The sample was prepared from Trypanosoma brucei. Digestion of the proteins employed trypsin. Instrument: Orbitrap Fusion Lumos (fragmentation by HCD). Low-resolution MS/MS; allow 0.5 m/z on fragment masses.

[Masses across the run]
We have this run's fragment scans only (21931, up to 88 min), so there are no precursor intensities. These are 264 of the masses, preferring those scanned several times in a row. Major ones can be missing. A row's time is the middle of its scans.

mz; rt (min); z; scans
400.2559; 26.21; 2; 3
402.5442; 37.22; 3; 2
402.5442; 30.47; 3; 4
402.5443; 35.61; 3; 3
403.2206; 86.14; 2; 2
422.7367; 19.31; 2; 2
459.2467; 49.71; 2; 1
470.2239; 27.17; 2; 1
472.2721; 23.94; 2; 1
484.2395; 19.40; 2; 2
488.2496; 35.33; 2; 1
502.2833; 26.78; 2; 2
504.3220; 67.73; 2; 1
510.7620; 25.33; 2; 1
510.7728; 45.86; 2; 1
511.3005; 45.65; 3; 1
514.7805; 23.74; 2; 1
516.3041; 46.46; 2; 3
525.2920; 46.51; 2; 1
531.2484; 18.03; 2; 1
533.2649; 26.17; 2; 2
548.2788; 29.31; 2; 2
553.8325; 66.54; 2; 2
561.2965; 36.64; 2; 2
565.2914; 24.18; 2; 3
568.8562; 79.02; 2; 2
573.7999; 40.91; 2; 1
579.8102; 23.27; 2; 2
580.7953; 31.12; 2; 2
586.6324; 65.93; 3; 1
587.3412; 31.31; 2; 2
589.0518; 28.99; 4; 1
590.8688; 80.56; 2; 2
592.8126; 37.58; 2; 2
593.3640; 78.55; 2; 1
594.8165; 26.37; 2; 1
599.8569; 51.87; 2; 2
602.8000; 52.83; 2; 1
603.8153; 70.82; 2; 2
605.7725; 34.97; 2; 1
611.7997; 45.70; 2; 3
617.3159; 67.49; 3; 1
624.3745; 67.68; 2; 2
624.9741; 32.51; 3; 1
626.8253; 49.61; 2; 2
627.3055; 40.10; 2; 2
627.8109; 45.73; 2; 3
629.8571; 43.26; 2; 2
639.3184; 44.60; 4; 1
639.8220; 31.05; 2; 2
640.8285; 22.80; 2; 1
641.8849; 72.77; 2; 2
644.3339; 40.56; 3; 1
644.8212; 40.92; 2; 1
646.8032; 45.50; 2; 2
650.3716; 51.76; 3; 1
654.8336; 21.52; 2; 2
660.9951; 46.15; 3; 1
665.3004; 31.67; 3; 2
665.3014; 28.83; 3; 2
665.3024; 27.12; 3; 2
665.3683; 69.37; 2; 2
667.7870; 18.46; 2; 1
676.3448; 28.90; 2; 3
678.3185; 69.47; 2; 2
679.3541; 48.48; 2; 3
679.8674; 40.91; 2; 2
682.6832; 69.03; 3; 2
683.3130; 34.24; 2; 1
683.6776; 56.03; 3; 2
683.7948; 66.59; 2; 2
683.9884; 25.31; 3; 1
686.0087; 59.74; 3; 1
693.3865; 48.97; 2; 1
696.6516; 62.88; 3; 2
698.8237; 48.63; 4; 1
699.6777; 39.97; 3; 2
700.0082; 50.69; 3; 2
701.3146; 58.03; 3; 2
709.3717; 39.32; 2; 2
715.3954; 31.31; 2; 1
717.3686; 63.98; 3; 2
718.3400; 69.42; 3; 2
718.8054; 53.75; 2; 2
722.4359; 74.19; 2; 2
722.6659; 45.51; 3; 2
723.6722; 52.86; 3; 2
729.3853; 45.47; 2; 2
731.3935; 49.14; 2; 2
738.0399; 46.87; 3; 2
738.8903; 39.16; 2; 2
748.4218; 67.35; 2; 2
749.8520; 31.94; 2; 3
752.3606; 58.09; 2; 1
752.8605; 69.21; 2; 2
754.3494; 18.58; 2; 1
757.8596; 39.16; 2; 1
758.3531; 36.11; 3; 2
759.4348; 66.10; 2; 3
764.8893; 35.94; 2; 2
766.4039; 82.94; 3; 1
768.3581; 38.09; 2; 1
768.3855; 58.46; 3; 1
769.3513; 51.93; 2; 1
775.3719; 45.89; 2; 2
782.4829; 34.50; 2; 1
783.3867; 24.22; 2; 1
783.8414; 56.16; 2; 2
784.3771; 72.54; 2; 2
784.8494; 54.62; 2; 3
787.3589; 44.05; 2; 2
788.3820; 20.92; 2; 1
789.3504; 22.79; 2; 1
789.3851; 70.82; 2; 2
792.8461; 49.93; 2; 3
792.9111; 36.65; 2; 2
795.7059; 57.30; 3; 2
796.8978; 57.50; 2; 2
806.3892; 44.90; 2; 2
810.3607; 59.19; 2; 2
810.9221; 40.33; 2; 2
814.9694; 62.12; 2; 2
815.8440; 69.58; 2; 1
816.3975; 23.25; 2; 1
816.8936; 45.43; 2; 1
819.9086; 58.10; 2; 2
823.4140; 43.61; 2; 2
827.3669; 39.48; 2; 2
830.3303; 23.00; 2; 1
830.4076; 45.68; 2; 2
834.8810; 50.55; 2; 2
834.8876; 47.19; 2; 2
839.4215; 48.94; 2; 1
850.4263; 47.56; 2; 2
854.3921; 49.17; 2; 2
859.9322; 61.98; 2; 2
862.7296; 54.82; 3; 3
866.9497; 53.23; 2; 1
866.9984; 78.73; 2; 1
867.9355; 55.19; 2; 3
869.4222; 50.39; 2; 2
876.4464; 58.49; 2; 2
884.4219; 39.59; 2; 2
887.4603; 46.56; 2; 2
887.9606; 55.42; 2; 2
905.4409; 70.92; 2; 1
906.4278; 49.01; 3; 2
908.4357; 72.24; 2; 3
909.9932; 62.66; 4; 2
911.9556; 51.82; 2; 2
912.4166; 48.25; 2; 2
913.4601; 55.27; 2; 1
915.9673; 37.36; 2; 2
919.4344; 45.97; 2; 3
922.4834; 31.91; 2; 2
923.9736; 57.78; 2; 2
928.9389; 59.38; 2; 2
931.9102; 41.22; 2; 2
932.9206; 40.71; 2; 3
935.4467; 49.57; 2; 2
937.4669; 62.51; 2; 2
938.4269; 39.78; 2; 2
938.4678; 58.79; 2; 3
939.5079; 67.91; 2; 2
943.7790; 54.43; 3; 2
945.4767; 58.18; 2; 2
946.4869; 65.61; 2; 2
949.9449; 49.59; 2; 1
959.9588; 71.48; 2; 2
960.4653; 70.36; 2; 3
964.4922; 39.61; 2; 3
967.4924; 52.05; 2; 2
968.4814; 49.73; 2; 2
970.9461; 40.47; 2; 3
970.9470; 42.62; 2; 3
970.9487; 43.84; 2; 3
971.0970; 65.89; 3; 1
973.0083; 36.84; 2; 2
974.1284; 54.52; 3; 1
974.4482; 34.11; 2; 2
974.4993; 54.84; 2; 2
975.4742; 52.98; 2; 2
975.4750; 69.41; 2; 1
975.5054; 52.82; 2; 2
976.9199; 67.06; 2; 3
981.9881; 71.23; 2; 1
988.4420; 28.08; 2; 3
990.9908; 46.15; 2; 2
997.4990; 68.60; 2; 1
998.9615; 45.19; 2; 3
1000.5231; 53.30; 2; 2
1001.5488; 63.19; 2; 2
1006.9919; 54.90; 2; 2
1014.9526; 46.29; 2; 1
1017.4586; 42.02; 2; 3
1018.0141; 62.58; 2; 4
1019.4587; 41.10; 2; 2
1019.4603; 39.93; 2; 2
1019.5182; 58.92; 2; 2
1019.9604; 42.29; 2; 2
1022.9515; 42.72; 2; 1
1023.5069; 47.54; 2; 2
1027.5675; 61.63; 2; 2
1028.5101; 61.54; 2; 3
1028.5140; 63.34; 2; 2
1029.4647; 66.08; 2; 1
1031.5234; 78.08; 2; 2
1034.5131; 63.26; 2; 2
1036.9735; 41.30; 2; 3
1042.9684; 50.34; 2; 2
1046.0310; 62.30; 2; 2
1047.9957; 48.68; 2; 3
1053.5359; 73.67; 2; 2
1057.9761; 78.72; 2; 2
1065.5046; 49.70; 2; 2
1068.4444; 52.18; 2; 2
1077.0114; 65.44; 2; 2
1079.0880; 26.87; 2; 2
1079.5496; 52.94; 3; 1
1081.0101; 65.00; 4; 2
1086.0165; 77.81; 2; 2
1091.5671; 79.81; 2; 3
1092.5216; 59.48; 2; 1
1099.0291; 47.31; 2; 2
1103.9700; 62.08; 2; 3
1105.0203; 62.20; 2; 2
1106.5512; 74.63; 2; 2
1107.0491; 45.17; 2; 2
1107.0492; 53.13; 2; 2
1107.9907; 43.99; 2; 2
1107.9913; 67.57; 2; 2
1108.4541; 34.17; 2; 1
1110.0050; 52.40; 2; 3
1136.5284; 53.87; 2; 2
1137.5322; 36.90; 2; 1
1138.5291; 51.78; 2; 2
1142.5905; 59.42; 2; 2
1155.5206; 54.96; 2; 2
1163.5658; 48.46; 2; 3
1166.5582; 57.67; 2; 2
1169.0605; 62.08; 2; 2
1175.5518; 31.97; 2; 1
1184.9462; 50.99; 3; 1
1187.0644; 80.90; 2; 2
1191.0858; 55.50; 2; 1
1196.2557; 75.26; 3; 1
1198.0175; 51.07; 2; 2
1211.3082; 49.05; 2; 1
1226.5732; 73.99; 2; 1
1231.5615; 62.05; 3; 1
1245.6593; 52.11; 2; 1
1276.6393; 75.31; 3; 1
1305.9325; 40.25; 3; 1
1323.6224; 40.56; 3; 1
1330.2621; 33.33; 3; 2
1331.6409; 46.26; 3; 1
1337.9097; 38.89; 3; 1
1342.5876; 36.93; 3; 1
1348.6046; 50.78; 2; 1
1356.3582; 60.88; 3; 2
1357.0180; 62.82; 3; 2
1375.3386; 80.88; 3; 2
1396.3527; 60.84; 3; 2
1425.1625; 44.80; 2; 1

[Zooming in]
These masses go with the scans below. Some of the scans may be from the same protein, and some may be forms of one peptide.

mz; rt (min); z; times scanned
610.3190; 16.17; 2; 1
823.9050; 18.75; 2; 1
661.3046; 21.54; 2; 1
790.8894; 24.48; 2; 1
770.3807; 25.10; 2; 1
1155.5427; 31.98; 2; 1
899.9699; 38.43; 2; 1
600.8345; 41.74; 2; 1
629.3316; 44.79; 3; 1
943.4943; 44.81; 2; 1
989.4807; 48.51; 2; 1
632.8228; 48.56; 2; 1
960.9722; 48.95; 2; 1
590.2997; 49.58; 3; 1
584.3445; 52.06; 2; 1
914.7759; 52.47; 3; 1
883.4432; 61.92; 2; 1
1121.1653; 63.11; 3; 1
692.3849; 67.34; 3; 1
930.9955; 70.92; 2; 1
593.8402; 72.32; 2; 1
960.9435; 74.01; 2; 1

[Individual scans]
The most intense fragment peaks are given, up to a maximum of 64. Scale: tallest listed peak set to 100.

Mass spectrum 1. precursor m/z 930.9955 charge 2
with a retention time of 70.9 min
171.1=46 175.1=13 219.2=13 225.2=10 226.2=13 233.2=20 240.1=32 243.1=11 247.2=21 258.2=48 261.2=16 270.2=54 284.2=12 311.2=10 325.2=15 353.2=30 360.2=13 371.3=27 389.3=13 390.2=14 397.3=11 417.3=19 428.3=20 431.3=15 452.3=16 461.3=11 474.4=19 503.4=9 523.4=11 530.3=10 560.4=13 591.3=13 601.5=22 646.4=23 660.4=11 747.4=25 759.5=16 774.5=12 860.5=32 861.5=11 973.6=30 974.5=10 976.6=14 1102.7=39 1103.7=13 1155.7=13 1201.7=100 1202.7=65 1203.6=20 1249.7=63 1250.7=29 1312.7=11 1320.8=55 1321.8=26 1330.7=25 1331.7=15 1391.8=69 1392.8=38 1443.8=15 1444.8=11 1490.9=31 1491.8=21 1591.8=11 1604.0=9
Best match: EQIVAAFEIITGDEAVR, 99%
From: Succinate--CoA ligase [ADP-forming] subunit beta, mitochondrial (Tb10.6k15.3250, Q38AM2)
Interpreted peaks: 1391.8 y13, 1249.7 y11, 1320.8 y12, 258.2 b2, 1102.7 y10, 1392.8 y13+i, 240.1 b2-H2O, 860.5 y8, 1490.9 y14, 973.6 y9, 353.2 b3-H2O, 1250.7 y11+i, 371.3 b3, 1321.8 y12+i, 747.4 y7, 646.4 y6, 1491.8 y14+i, 474.4 y4, 452.3 b4-H2O, 759.5 b7, 175.1 y1, 1103.7 y10+i, 861.5 y8+i, 523.4 b5-H2O, 974.5 y9+i, 1604.0 y15

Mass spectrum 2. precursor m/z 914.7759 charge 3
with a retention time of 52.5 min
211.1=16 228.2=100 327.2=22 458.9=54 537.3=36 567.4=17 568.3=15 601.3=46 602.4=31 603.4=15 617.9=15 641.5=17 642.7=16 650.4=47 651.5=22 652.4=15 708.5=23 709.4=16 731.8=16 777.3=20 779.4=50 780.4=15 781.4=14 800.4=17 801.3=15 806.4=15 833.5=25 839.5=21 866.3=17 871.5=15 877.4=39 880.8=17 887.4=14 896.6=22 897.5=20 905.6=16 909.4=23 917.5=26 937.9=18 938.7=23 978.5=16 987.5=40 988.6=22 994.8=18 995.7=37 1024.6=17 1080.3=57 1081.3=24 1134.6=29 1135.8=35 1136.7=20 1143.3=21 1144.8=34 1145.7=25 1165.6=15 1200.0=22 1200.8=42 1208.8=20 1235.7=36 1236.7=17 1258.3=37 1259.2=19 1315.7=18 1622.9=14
Best match: INVQEGINHDNC(+57.02)LTFAHELGFTGR, 99%
From: Succinate--CoA ligase [ADP-forming] subunit beta, mitochondrial (Tb10.6k15.3250, Q38AM2)
Interpreted peaks: 228.2 b2, 1080.3 y19²⁺, 458.9 y8²⁺, 779.4 y7, 650.4 y6, 987.5 y9, 877.4 y23³⁺, 1258.3 y22²⁺, 1235.7 y11, 537.3 y5, 1135.8 y20-H2O²⁺, 1144.8 y20²⁺, 1134.6 y10, 651.5 y6+i, 327.2 b3, 988.6 y9+i, 1208.8 y21²⁺, 937.9 y16²⁺, 994.8 y17²⁺, 1236.7 y11+i, 641.5 b6, 211.1 b2-NH3, 617.9 b11²⁺, 780.4 y7+i, 806.4 y21³⁺, 1622.9 y14

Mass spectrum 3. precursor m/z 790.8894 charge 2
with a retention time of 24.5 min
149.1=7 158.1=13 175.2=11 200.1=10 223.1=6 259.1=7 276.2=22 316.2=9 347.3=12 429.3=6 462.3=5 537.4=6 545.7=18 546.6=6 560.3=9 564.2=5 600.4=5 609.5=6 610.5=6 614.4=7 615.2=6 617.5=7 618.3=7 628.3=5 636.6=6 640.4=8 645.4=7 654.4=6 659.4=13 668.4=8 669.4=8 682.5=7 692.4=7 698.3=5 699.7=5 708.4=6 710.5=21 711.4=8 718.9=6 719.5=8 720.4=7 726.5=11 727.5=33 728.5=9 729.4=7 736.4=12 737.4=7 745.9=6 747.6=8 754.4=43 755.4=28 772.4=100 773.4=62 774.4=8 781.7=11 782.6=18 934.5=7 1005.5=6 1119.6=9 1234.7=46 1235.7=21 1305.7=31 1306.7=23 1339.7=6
Best match: SGPPDRPLNANDAKE, 99%
From: Dynein light chain (Tb10.70.0090, Q38AT9)
Interpreted peaks: 1234.7 b12, 1305.7 b13, 1306.7 b13+i, 276.2 y2, 1235.7 b12+i, 347.3 y3, 560.3 b11²⁺, 1119.6 b11, 747.6 y14²⁺, 934.5 b9, 718.9 y13²⁺, 1339.7 y12, 1005.5 b10, 462.3 y4

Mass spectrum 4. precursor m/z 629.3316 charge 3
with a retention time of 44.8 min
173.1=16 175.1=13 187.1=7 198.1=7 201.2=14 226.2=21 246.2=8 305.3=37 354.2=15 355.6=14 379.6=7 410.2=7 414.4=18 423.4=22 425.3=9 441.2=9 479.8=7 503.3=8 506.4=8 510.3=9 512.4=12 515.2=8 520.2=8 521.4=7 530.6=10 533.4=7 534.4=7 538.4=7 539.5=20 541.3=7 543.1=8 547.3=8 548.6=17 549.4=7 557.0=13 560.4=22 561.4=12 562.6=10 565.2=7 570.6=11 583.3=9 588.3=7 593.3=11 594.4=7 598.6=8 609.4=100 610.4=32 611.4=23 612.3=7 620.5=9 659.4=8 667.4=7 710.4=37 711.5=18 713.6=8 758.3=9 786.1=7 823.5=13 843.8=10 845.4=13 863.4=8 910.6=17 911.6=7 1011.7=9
Best match: LSPQQSSFTSLTPSHLR, 99%
From: Uncharacterized protein (Tb07.27E10.570, Q57ZG1)
Interpreted peaks: 609.4 y5, 305.3 y5²⁺, 710.4 y6, 610.4 y5+i, 711.5 y6+i, 910.6 y8, 173.1 a2, 201.2 b2, 175.1 y1, 823.5 y7, 512.4 y4, 530.6 y14³⁺, 843.8 y15²⁺, 1011.7 y9, 425.3 y3, 506.4 y9²⁺, 479.8 b9-H2O²⁺, 911.6 y8+i, 786.1 y14-H2O²⁺

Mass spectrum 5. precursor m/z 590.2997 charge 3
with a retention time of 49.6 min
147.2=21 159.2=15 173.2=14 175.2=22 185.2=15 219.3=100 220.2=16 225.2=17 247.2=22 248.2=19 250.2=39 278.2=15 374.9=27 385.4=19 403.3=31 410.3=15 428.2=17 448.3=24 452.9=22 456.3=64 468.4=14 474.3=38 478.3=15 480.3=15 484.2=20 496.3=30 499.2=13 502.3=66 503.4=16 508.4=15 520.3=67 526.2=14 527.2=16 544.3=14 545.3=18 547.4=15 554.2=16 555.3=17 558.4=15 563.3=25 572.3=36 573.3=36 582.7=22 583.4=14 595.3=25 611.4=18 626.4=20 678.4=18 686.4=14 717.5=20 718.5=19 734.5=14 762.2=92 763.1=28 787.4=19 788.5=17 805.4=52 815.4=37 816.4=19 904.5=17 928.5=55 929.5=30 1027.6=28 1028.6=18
Best match: FVSALSHVLHDDLC(+57.02)R, 99%
From: Uncharacterized protein (Tb07.27E10.570, Q57ZG1)
Interpreted peaks: 219.3 a2, 762.2 y13²⁺, 928.5 y7, 815.4 y6, 403.3 b11³⁺, 929.5 y7+i, 1027.6 y8, 563.3 y4, 448.3 y3, 582.7 y9²⁺, 247.2 b2, 175.2 y1, 626.4 y10²⁺, 816.4 y6+i, 545.3 y4-H2O, 678.4 y5, 1028.6 y8+i

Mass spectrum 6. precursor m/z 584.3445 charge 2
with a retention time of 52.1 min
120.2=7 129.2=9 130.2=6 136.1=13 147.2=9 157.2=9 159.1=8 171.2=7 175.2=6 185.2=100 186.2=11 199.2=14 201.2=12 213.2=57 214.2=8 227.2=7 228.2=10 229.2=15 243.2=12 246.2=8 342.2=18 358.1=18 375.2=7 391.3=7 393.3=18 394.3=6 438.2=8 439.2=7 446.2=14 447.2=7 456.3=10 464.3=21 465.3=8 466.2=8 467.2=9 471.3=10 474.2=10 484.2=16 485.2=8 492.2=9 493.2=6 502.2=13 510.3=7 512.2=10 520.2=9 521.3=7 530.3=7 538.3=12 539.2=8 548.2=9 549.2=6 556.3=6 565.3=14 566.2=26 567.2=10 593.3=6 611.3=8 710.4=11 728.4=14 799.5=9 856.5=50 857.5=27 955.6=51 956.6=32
Best match: LVVGAYTAFVK, 99%
From: Uncharacterized protein (Tb07.27E10.570, Q57ZG1)
Interpreted peaks: 185.2 a2, 213.2 b2, 955.6 y9, 856.5 y8, 956.6 y9+i, 857.5 y8+i, 464.3 y4, 393.3 y3, 229.2 y2-NH3, 565.3 y5, 728.4 y6, 136.1 imm Y, 228.2 y2-H2O, 147.2 y1, 799.5 y7, 129.2 y1-H2O, 465.3 y4+i, 246.2 y2, 120.2 imm F, 391.3 y7-H2O²⁺, 394.3 y3+i

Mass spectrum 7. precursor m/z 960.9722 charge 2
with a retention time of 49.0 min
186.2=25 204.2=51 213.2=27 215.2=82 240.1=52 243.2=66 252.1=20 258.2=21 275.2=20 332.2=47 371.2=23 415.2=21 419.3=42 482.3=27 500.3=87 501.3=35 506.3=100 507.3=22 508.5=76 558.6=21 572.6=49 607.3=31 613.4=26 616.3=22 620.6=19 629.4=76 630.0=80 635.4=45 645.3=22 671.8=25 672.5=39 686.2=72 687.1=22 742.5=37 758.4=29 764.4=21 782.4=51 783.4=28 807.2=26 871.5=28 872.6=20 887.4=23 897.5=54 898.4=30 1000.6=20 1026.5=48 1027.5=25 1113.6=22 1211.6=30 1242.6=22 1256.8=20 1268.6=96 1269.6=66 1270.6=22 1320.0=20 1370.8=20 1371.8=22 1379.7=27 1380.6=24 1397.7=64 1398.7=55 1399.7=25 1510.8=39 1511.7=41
Best match: no reliable match

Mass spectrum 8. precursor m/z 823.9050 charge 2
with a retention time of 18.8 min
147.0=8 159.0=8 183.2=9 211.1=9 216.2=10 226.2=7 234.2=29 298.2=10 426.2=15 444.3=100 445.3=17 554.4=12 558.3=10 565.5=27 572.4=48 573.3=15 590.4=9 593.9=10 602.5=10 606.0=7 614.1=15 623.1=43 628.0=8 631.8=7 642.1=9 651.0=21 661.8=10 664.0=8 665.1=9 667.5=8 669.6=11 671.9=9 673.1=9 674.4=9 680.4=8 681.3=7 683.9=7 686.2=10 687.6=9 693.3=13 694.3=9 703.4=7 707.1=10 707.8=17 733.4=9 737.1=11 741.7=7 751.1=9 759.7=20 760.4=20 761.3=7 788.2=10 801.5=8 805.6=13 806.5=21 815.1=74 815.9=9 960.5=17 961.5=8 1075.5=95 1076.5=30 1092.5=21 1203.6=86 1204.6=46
Best match: SAEDDRSAQDKPLSK, 99%
From: C2 domain-containing protein (Tb07.28B13.500, Q57WH0)
Interpreted peaks: 444.3 y4, 1075.5 b10, 1203.6 b11, 815.1 p-H2O²⁺, 572.4 y5, 1204.6 b11+i, 623.1 y11²⁺, 1076.5 b10+i, 234.2 y2, 565.5 y10²⁺, 651.0 b12²⁺, 960.5 b9, 445.3 y4+i, 573.3 y5+i, 554.4 y5-H2O, 602.5 b11²⁺, 216.2 y2-H2O, 751.1 b14²⁺, 733.4 a7, 674.4 b6, 687.6 y6, 680.4 y12²⁺, 961.5 b9+i, 159.0 b2, 147.0 y1

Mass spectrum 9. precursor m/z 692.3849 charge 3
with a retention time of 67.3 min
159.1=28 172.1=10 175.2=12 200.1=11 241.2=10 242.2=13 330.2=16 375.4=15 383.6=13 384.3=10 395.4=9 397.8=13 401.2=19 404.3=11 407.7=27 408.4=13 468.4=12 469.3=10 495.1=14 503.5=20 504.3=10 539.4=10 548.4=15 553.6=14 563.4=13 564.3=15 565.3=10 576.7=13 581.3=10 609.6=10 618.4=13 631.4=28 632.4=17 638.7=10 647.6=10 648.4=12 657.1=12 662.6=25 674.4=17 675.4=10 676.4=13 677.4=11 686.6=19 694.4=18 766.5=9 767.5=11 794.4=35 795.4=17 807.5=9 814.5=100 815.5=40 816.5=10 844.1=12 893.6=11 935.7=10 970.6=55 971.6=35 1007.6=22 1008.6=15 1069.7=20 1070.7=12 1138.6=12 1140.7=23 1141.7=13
Best match: QAFAYILQAVGVPVDEAKR, 99%
From: Uncharacterized protein (Tb07.27E10.570, Q57ZG1)
Interpreted peaks: 814.5 y7, 970.6 y9, 815.5 y7+i, 971.6 y9+i, 631.4 b12²⁺, 1140.7 y11, 1069.7 y10, 503.5 y4, 686.6 p-H2O³⁺, 694.4 b6, 330.2 b3-NH3, 564.3 b5-NH3, 553.6 b10²⁺ or y15³⁺, 618.4 y5, 1141.7 y11+i, 563.4 b5-H2O, 676.4 b6-H2O, 1070.7 y10+i, 175.2 y1, 200.1 b2, 581.3 b5, 172.1 a2, 807.5 b7

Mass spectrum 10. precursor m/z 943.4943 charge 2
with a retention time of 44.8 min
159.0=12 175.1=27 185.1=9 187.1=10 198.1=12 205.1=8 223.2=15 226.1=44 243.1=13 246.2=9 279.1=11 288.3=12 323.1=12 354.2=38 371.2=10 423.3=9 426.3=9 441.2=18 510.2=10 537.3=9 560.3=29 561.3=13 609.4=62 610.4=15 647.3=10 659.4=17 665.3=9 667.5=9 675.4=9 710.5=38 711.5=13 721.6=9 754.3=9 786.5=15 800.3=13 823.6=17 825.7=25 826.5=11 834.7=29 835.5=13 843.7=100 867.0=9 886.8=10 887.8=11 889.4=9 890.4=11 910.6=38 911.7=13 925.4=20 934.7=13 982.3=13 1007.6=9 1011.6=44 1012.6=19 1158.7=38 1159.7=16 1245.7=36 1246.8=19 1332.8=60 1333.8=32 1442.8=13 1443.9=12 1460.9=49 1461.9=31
Same neutral mass as scan 4, at another charge and at about the same time. Shared peaks include scan 4's y1, y5, y6, y7, y8, y9 and y15²⁺.
Best match: LSPQQSSFTSLTPSHLR, 99%
From: Uncharacterized protein (Tb07.27E10.570, Q57ZG1)
Interpreted peaks: 843.7 y15²⁺, 609.4 y5, 1332.8 y12, 1460.9 y13, 1011.6 y9, 910.6 y8, 1158.7 y10, 710.5 y6, 1245.7 y11, 1333.8 y12+i, 175.1 y1, 1246.8 y11+i, 1012.6 y9+i, 823.6 y7, 610.4 y5+i, 934.7 p-H2O²⁺, 711.5 y6+i, 1442.8 y13-H2O, 911.7 y8+i, 1443.9 y13-H2O+i, 288.3 y2, 537.3 b5-NH3, 426.3 b4

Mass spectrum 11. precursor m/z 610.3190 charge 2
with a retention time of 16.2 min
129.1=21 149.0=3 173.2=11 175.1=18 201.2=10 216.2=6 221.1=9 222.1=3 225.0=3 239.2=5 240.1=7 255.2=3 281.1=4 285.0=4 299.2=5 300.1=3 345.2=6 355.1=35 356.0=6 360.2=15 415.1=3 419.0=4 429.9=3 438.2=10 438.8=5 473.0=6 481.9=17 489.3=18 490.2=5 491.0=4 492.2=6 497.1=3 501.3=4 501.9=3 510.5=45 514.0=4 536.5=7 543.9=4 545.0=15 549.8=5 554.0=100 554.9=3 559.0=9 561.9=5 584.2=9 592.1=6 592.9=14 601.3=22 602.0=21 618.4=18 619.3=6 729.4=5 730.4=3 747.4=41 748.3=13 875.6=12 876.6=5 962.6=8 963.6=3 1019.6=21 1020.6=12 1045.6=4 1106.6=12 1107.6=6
Best match: LSGSKEEEGKR, 99%
From: Succinate--CoA ligase [ADP-forming] subunit beta, mitochondrial (Tb10.6k15.3250, Q38AM2)
Interpreted peaks: 554.0 y10²⁺, 510.5 y9²⁺, 747.4 y6, 1019.6 y9, 618.4 y5, 175.1 y1, 489.3 y4, 481.9 y8²⁺, 545.0 y10-H2O²⁺, 360.2 y3, 748.3 y6+i, 1106.6 y10, 875.6 y7, 1020.6 y9+i, 173.2 a2, 201.2 b2, 438.2 y7²⁺, 962.6 y8, 240.1 b3-H2O, 1107.6 y10+i, 345.2 b4, 619.3 y5+i, 490.2 y4+i, 876.6 y7+i, 729.4 y6-H2O, 1045.6 b10, 963.6 y8+i

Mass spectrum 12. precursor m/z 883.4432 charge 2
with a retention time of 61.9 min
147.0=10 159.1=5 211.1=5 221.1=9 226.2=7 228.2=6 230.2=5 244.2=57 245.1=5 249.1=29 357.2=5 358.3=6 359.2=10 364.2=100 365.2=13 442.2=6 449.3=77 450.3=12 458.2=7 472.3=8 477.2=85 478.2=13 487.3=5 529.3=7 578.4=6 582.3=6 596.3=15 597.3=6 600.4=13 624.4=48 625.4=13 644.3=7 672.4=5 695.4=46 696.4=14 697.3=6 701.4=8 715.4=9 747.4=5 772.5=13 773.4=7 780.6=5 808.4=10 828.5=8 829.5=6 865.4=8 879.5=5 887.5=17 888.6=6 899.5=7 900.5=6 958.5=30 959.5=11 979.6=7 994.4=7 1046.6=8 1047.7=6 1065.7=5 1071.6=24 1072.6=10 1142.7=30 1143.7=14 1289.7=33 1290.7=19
Best match: (-17.03)-QHDIFALADATQIDPK, 99%
From: Succinate--CoA ligase [ADP-forming] subunit beta, mitochondrial (Tb10.6k15.3250, Q38AM2)
Interpreted peaks: 364.2 b3, 477.2 b4, 449.3 a4, 244.2 y2, 624.4 b5, 695.4 b6, 1289.7 y12, 1142.7 y11, 958.5 y9, 249.1 b2, 1071.6 y10, 1290.7 y12+i, 887.5 y8, 596.3 a5, 696.4 b6+i, 1143.7 y11+i, 772.5 y7, 365.2 b3+i, 600.4 y5, 478.2 b4+i, 625.4 b5+i, 959.5 y9+i, 359.2 y3, 808.4 b7, 1072.6 y10+i, 147.0 y1, 221.1 a2, 472.3 y4, 701.4 y6, 226.2 y2-H2O, 994.4 b9, 773.4 y7+i, 582.3 y5-H2O, 888.6 y8+i, 780.6 a7, 1065.7 b10, 879.5 b8

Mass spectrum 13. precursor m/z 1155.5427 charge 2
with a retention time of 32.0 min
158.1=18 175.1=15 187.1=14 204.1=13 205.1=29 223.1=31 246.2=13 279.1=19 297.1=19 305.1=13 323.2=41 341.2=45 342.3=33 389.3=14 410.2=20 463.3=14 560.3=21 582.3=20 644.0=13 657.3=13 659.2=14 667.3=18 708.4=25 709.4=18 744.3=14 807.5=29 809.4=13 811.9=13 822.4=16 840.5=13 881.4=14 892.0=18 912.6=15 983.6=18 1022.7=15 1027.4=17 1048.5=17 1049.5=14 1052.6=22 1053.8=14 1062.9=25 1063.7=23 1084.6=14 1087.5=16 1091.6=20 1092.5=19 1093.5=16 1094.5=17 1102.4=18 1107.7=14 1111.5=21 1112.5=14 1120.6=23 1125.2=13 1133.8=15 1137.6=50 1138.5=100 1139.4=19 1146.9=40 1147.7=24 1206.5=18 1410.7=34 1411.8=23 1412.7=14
Best match: WGVGSDGLKPSSSPSNSPGGDHGK, 90%
From: Uncharacterized protein (Tb07.27E10.570, Q57ZG1)
Interpreted peaks: 341.2 y3, 323.2 y3-H2O, 1146.9 p-H2O²⁺, 1410.7 y15, 1062.9 y23²⁺, 1411.8 y15+i, 1052.6 y11, 667.3 y7, 912.6 y19²⁺, 659.2 b7, 187.1 y2-NH3, 1084.6 b11, 744.3 a8, 204.1 y2, 657.3 y14²⁺

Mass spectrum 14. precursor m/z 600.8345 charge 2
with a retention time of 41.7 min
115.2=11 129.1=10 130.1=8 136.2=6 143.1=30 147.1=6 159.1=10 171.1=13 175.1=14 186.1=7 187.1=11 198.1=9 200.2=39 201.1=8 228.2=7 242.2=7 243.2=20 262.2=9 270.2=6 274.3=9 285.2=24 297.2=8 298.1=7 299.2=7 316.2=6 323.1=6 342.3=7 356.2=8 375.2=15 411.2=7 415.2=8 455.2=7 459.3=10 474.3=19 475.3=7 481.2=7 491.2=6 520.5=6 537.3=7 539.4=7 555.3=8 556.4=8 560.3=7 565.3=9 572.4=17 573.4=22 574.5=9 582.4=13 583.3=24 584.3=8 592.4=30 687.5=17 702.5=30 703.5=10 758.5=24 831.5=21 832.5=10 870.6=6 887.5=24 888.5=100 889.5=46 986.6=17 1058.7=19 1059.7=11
Best match: AAGLGEEVVISR, 99%
From: Uncharacterized protein (Tb07.27E10.570, Q57ZG1)
Interpreted peaks: 888.5 y8, 889.5 y8+i, 200.2 b3, 143.1 b2, 702.5 y6, 285.2 a4, 573.4 y5, 831.5 y7, 1058.7 y10, 474.3 y4, 375.2 y3, 175.1 y1, 1059.7 y10+i, 115.2 a2, 703.5 y6+i, 832.5 y7+i, 565.3 y11²⁺, 262.2 y2, 574.5 y5+i, 481.2 b6-H2O, 475.3 y4+i, 342.3 a5, 870.6 y8-H2O

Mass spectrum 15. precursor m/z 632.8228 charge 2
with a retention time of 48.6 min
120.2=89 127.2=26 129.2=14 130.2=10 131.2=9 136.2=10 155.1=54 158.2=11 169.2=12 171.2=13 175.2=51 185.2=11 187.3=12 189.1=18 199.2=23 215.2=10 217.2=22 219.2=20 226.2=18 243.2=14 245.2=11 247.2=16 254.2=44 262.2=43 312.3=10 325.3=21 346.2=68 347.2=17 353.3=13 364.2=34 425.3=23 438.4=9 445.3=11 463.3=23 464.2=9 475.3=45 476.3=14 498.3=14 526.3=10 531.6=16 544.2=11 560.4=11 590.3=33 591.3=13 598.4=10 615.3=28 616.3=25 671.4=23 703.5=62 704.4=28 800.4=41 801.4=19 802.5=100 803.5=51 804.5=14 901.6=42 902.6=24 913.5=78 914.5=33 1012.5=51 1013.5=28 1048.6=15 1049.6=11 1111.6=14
Best match: DTFVVLDYHR, 99%
From: Guide RNA binding protein (Tb11.01.4860, Q382K8)
Interpreted peaks: 802.5 y6, 120.2 imm F, 346.2 b3-H2O, 703.5 y5, 175.2 y1, 803.5 y6+i, 475.3 y3, 901.6 y7, 364.2 b3, 590.3 y4, 704.4 y5+i, 902.6 y7+i, 463.3 b4, 199.2 b2-H2O, 217.2 b2, 189.1 a2, 1048.6 y8, 476.3 y3+i, 591.3 y4+i, 544.2 b5-H2O, 158.2 y1-NH3, 1049.6 y8+i, 445.3 b4-H2O, 136.2 imm Y, 312.3 y2, 464.2 b4+i

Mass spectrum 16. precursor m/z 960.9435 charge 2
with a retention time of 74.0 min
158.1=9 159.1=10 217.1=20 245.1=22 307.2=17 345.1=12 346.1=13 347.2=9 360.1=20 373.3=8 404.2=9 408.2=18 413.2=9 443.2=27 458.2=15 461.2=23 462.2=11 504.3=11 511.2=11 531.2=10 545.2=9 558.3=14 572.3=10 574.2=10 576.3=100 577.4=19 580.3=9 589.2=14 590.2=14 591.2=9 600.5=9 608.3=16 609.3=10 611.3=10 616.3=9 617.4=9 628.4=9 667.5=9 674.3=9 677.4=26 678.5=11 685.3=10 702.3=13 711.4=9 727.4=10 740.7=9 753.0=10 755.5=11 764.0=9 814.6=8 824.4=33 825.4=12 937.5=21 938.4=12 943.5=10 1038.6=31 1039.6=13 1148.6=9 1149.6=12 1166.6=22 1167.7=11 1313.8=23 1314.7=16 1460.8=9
Best match: DEDTFFQTIFTPATC(+57.02)K, 99%
From: Uncharacterized protein (Tb07.27E10.570, Q57ZG1)
Interpreted peaks: 576.3 y5, 824.4 y7, 1038.6 y9, 443.2 b4-H2O, 677.4 y6, 1313.8 y11, 461.2 b4, 245.1 b2, 1166.6 y10, 937.5 y8, 217.1 a2, 360.1 b3, 577.4 y5+i, 408.2 y3, 307.2 y2, 608.3 b5, 1314.7 y11+i, 558.3 y5-H2O, 1039.6 y9+i, 938.4 y8+i, 825.4 y7+i, 1149.6 y10-NH3, 1167.7 y10+i, 678.5 y6+i, 727.4 a6, 1148.6 y10-H2O, 580.3 a5, 1460.8 y12

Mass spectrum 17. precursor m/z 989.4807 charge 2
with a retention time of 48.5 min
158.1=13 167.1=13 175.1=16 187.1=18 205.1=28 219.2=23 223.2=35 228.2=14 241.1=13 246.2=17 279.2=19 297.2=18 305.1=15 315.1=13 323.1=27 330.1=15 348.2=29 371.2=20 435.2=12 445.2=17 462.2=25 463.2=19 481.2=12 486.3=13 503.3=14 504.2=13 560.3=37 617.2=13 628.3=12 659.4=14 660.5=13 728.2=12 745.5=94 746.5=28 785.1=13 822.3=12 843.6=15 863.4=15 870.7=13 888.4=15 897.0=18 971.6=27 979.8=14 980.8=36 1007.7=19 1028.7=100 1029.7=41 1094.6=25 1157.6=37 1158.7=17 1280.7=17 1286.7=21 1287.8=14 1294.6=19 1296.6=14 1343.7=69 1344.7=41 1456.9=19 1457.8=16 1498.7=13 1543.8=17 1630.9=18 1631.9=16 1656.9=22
Best match: M(+15.99)AESSLGEEPSVPSVSLSR, 99%
From: Uncharacterized protein (Tb07.27E10.570, Q57ZG1)
Interpreted peaks: 1028.7 y10, 745.5 y7, 1343.7 y13, 1029.7 y10+i, 1344.7 y13+i, 1157.6 y11, 980.8 p-H2O²⁺, 348.2 b3, 746.5 y7+i, 462.2 y4, 219.2 b2, 1286.7 y12, 1456.9 y14, 1630.9 y16, 1543.8 y15, 445.2 y4-NH3, 1158.7 y11+i, 1631.9 y16+i, 175.1 y1, 1457.8 y14+i, 330.1 b3-H2O, 1287.8 y12+i, 1498.7 b15-H2O, 617.2 b6-H2O, 158.1 y1-NH3, 435.2 b4

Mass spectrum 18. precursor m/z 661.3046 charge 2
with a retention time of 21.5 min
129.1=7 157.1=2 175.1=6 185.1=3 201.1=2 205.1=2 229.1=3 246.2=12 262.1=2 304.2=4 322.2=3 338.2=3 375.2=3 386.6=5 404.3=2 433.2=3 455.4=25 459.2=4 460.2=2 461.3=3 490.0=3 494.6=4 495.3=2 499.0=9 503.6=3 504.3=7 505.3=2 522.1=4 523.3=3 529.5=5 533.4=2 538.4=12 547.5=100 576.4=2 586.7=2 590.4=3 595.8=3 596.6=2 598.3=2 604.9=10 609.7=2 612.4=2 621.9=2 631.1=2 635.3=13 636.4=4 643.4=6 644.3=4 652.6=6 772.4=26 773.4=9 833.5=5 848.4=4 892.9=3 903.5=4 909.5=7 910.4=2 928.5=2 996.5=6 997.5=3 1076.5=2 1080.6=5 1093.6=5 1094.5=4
Best match: LDPSHHMEEAR, 99%
From: Uncharacterized protein (Tb07.27E10.570, Q57ZG1)
Interpreted peaks: 547.5 y9²⁺, 772.4 y6, 455.4 y7²⁺, 635.3 y5, 246.2 y2, 538.4 y9-H2O²⁺, 604.9 y10²⁺, 499.0 y8²⁺, 773.4 y6+i, 504.3 y4, 909.5 y7, 175.1 y1, 996.5 y8, 1093.6 y9, 1094.5 y9+i, 636.4 y5+i, 997.5 y8+i, 375.2 y3, 910.4 y7+i, 201.1 a2, 505.3 y4+i

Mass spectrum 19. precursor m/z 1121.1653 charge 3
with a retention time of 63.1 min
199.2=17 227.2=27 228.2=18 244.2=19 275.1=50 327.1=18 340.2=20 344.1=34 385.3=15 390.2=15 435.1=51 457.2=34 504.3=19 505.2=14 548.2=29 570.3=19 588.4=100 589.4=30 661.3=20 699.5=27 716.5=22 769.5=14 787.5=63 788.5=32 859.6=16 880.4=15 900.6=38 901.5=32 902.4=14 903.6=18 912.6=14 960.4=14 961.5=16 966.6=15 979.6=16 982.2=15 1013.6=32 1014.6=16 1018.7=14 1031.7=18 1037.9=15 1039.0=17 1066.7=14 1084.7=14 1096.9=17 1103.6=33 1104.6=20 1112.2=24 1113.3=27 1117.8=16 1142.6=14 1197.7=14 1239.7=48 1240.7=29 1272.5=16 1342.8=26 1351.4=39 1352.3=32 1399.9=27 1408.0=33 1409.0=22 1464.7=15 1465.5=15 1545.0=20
Best match: NC(+57.02)C(+57.02)LLC(+57.02)FDSEHTYFDC(+57.02)PELIAQPTTAAK, 99%
From: Uncharacterized protein (Tb07.27E10.570, Q57ZG1)
Interpreted peaks: 588.4 y6, 787.5 y8, 435.1 b3, 275.1 b2, 1239.7 y12, 1351.4 y23²⁺, 900.6 y9, 1408.0 y24²⁺, 788.5 y8+i, 1013.6 y10, 589.4 y6+i, 1240.7 y12+i, 548.2 b4, 699.5 y7-NH3, 1399.9 y13, 716.5 y7, 661.3 b5, 570.3 y6-H2O, 1096.9 y19²⁺, 1014.6 y10+i, 982.2 b15²⁺, 1464.7 y25²⁺, 390.2 y4, 769.5 y8-H2O or b12²⁺, 1197.7 y21²⁺, 1142.6 y11

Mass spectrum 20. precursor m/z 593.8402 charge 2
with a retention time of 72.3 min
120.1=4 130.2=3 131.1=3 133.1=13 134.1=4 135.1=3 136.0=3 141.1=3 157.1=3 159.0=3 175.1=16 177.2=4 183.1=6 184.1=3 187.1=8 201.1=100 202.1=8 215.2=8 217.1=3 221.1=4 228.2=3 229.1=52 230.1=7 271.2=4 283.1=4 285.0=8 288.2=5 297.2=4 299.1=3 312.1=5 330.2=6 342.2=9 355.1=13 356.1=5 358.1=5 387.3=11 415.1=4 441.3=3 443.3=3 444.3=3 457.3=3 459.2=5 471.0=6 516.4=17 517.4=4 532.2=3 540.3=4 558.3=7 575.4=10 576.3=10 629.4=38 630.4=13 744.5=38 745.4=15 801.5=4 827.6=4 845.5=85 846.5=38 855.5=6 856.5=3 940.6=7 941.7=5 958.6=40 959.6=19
Best match: DLLTDIEVLR, 99%
From: Uncharacterized protein (Tb09.211.1900, Q38DW4)
Interpreted peaks: 201.1 a2, 845.5 y7, 229.1 b2, 958.6 y8, 744.5 y6, 846.5 y7+i, 629.4 y5, 959.6 y8+i, 516.4 y4, 175.1 y1, 745.4 y6+i, 630.4 y5+i, 387.3 y3, 342.2 b3, 558.3 b5, 940.6 y8-H2O, 288.2 y2, 271.2 y2-NH3, 517.4 y4+i, 827.6 y7-H2O, 540.3 b5-H2O, 443.3 b4, 157.1 y1-H2O

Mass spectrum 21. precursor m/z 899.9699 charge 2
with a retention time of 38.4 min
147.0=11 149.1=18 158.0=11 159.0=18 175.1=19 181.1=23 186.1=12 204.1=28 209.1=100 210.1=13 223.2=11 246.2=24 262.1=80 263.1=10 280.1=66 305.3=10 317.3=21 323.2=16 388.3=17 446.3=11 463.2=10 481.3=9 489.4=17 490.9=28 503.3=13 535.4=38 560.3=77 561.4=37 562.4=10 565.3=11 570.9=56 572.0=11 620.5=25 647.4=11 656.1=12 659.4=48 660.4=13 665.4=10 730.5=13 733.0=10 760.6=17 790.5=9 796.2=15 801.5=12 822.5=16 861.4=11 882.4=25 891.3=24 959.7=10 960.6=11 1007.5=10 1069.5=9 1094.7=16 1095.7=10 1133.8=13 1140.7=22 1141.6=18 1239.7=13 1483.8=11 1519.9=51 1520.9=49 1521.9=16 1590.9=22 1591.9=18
Best match: HAAPSTTSSSAAAVATALGK, 99%
From: Uncharacterized protein (Tb07.27E10.570, Q57ZG1)
Interpreted peaks: 209.1 b2, 262.1 b3-H2O, 560.3 y6, 280.1 b3, 570.9 b13²⁺, 1519.9 y17, 1520.9 y17+i, 659.4 y7, 535.4 b12²⁺, 561.4 y6+i, 204.1 y2, 620.5 b14²⁺, 891.3 p-H2O²⁺, 181.1 a2, 1590.9 y18, 1140.7 b13, 317.3 y3, 1141.6 b13+i, 1591.9 y18+i, 489.4 y5, 388.3 y4, 760.6 y17²⁺, 822.5 b9-H2O or y19-H2O²⁺, 796.2 y18²⁺, 1133.8 y13, 660.4 y7+i, 1239.7 b14, 730.5 y8, 656.1 b15²⁺, 801.5 y9, 186.1 y2-H2O, 147.0 y1, 446.3 b5-H2O, 565.3 b6, 959.7 y11, 1069.5 b12

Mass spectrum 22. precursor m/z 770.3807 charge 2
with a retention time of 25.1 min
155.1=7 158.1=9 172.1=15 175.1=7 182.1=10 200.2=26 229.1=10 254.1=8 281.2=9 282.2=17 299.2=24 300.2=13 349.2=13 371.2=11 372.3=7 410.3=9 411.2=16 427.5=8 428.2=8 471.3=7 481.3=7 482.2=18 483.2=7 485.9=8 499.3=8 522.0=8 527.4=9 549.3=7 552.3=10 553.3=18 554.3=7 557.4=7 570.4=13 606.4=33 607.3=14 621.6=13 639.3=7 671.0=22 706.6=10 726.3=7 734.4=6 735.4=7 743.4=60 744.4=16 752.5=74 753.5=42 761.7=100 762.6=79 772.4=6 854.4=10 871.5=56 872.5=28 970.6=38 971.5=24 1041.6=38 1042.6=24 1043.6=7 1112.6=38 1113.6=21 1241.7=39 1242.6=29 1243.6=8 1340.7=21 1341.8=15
Best match: QAVEAAVQHGAESSR, 99%
From: Uncharacterized protein (Tb07.27E10.570, Q57ZG1)
Interpreted peaks: 761.7 p-H2O²⁺, 743.4 y7, 871.5 y8, 1241.7 y12, 970.6 y9, 1041.6 y10, 1112.6 y11, 606.4 y6, 1242.6 y12+i, 872.5 y8+i, 200.2 b2, 971.5 y9+i, 1042.6 y10+i, 299.2 b3, 671.0 y13²⁺, 1340.7 y13, 1113.6 y11+i, 482.2 b5-NH3, 553.3 b6-NH3, 282.2 b3-NH3, 411.2 b4-NH3, 744.4 y7+i, 1341.8 y13+i, 172.1 a2, 607.3 y6+i, 621.6 y12²⁺, 349.2 y3, 570.4 b6, 706.6 y14²⁺, 552.3 b6-H2O, 182.1 b2-H2O, 854.4 y8-NH3, 410.3 b4-H2O, 281.2 b3-H2O, 158.1 y1-NH3, 485.9 y9²⁺, 428.2 b4, 427.5 y8-H2O²⁺, 499.3 b5, 175.1 y1, 483.2 b5-NH3+i, 549.3 y5, 726.3 y7-NH3, 554.3 b6-NH3+i, 481.3 b5-H2O, 471.3 a5

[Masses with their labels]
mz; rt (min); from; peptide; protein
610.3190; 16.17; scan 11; LSGSKEEEGKR; Succinate--CoA ligase [ADP-forming] subunit beta, mitochondrial (Q38AM2)
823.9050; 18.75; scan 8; SAEDDRSAQDKPLSK; Tb07.28B13.500
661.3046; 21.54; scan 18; LDPSHHMEEAR; Tb07.27E10.570
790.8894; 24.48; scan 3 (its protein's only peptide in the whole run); SGPPDRPLNANDAKE; Dynein light chain (Q38AT9) (rests on one peptide)
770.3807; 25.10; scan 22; QAVEAAVQHGAESSR; Tb07.27E10.570
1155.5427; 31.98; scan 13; WGVGSDGLKPSSSPSNSPGGDHGK; Tb07.27E10.570
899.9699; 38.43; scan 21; HAAPSTTSSSAAAVATALGK; Tb07.27E10.570
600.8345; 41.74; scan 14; AAGLGEEVVISR; Tb07.27E10.570
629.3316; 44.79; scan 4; LSPQQSSFTSLTPSHLR; Tb07.27E10.570
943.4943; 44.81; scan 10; LSPQQSSFTSLTPSHLR; Tb07.27E10.570
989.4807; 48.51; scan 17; M(+15.99)AESSLGEEPSVPSVSLSR; Tb07.27E10.570
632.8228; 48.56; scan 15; DTFVVLDYHR; Guide RNA binding protein (Q382K8)
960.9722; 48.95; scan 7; not assigned; -
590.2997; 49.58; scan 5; FVSALSHVLHDDLC(+57.02)R; Tb07.27E10.570
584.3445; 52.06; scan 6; LVVGAYTAFVK; Tb07.27E10.570
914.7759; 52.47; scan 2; INVQEGINHDNC(+57.02)LTFAHELGFTGR; Succinate--CoA ligase [ADP-forming] subunit beta, mitochondrial (Q38AM2)
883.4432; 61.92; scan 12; (-17.03)-QHDIFALADATQIDPK; Succinate--CoA ligase [ADP-forming] subunit beta, mitochondrial (Q38AM2)
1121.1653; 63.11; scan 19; NC(+57.02)C(+57.02)LLC(+57.02)FDSEHTYFDC(+57.02)PELIAQPTTAAK; Tb07.27E10.570
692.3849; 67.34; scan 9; QAFAYILQAVGVPVDEAKR; Tb07.27E10.570
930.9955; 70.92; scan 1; EQIVAAFEIITGDEAVR; Succinate--CoA ligase [ADP-forming] subunit beta, mitochondrial (Q38AM2)
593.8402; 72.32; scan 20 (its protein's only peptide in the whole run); DLLTDIEVLR; Uncharacterized protein (Q38DW4) (rests on one peptide)
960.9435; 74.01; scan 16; DEDTFFQTIFTPATC(+57.02)K; Tb07.27E10.570

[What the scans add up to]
- Scans 1, 2, 11 and 12: 4 peptides of Succinate--CoA ligase [ADP-forming] subunit beta, mitochondrial (Tb10.6k15.3250, Q38AM2). These scans cover residues 265-288, 342-357, 412-428 and 469-479 of its 506 residues.
- Scans 4, 5, 6, 9, 10, 13, 14, 16, 17, 18, 19, 21 and 22: 12 peptides of Uncharacterized protein (Tb07.27E10.570, Q57ZG1). These scans cover residues 9-28, 33-49, 590-600, 1047-1062, 1105-1130, 1442-1469, 1558-1569, 1599-1613, 1716-1734, 1850-1868 and 2003-2026 of its 2068 residues.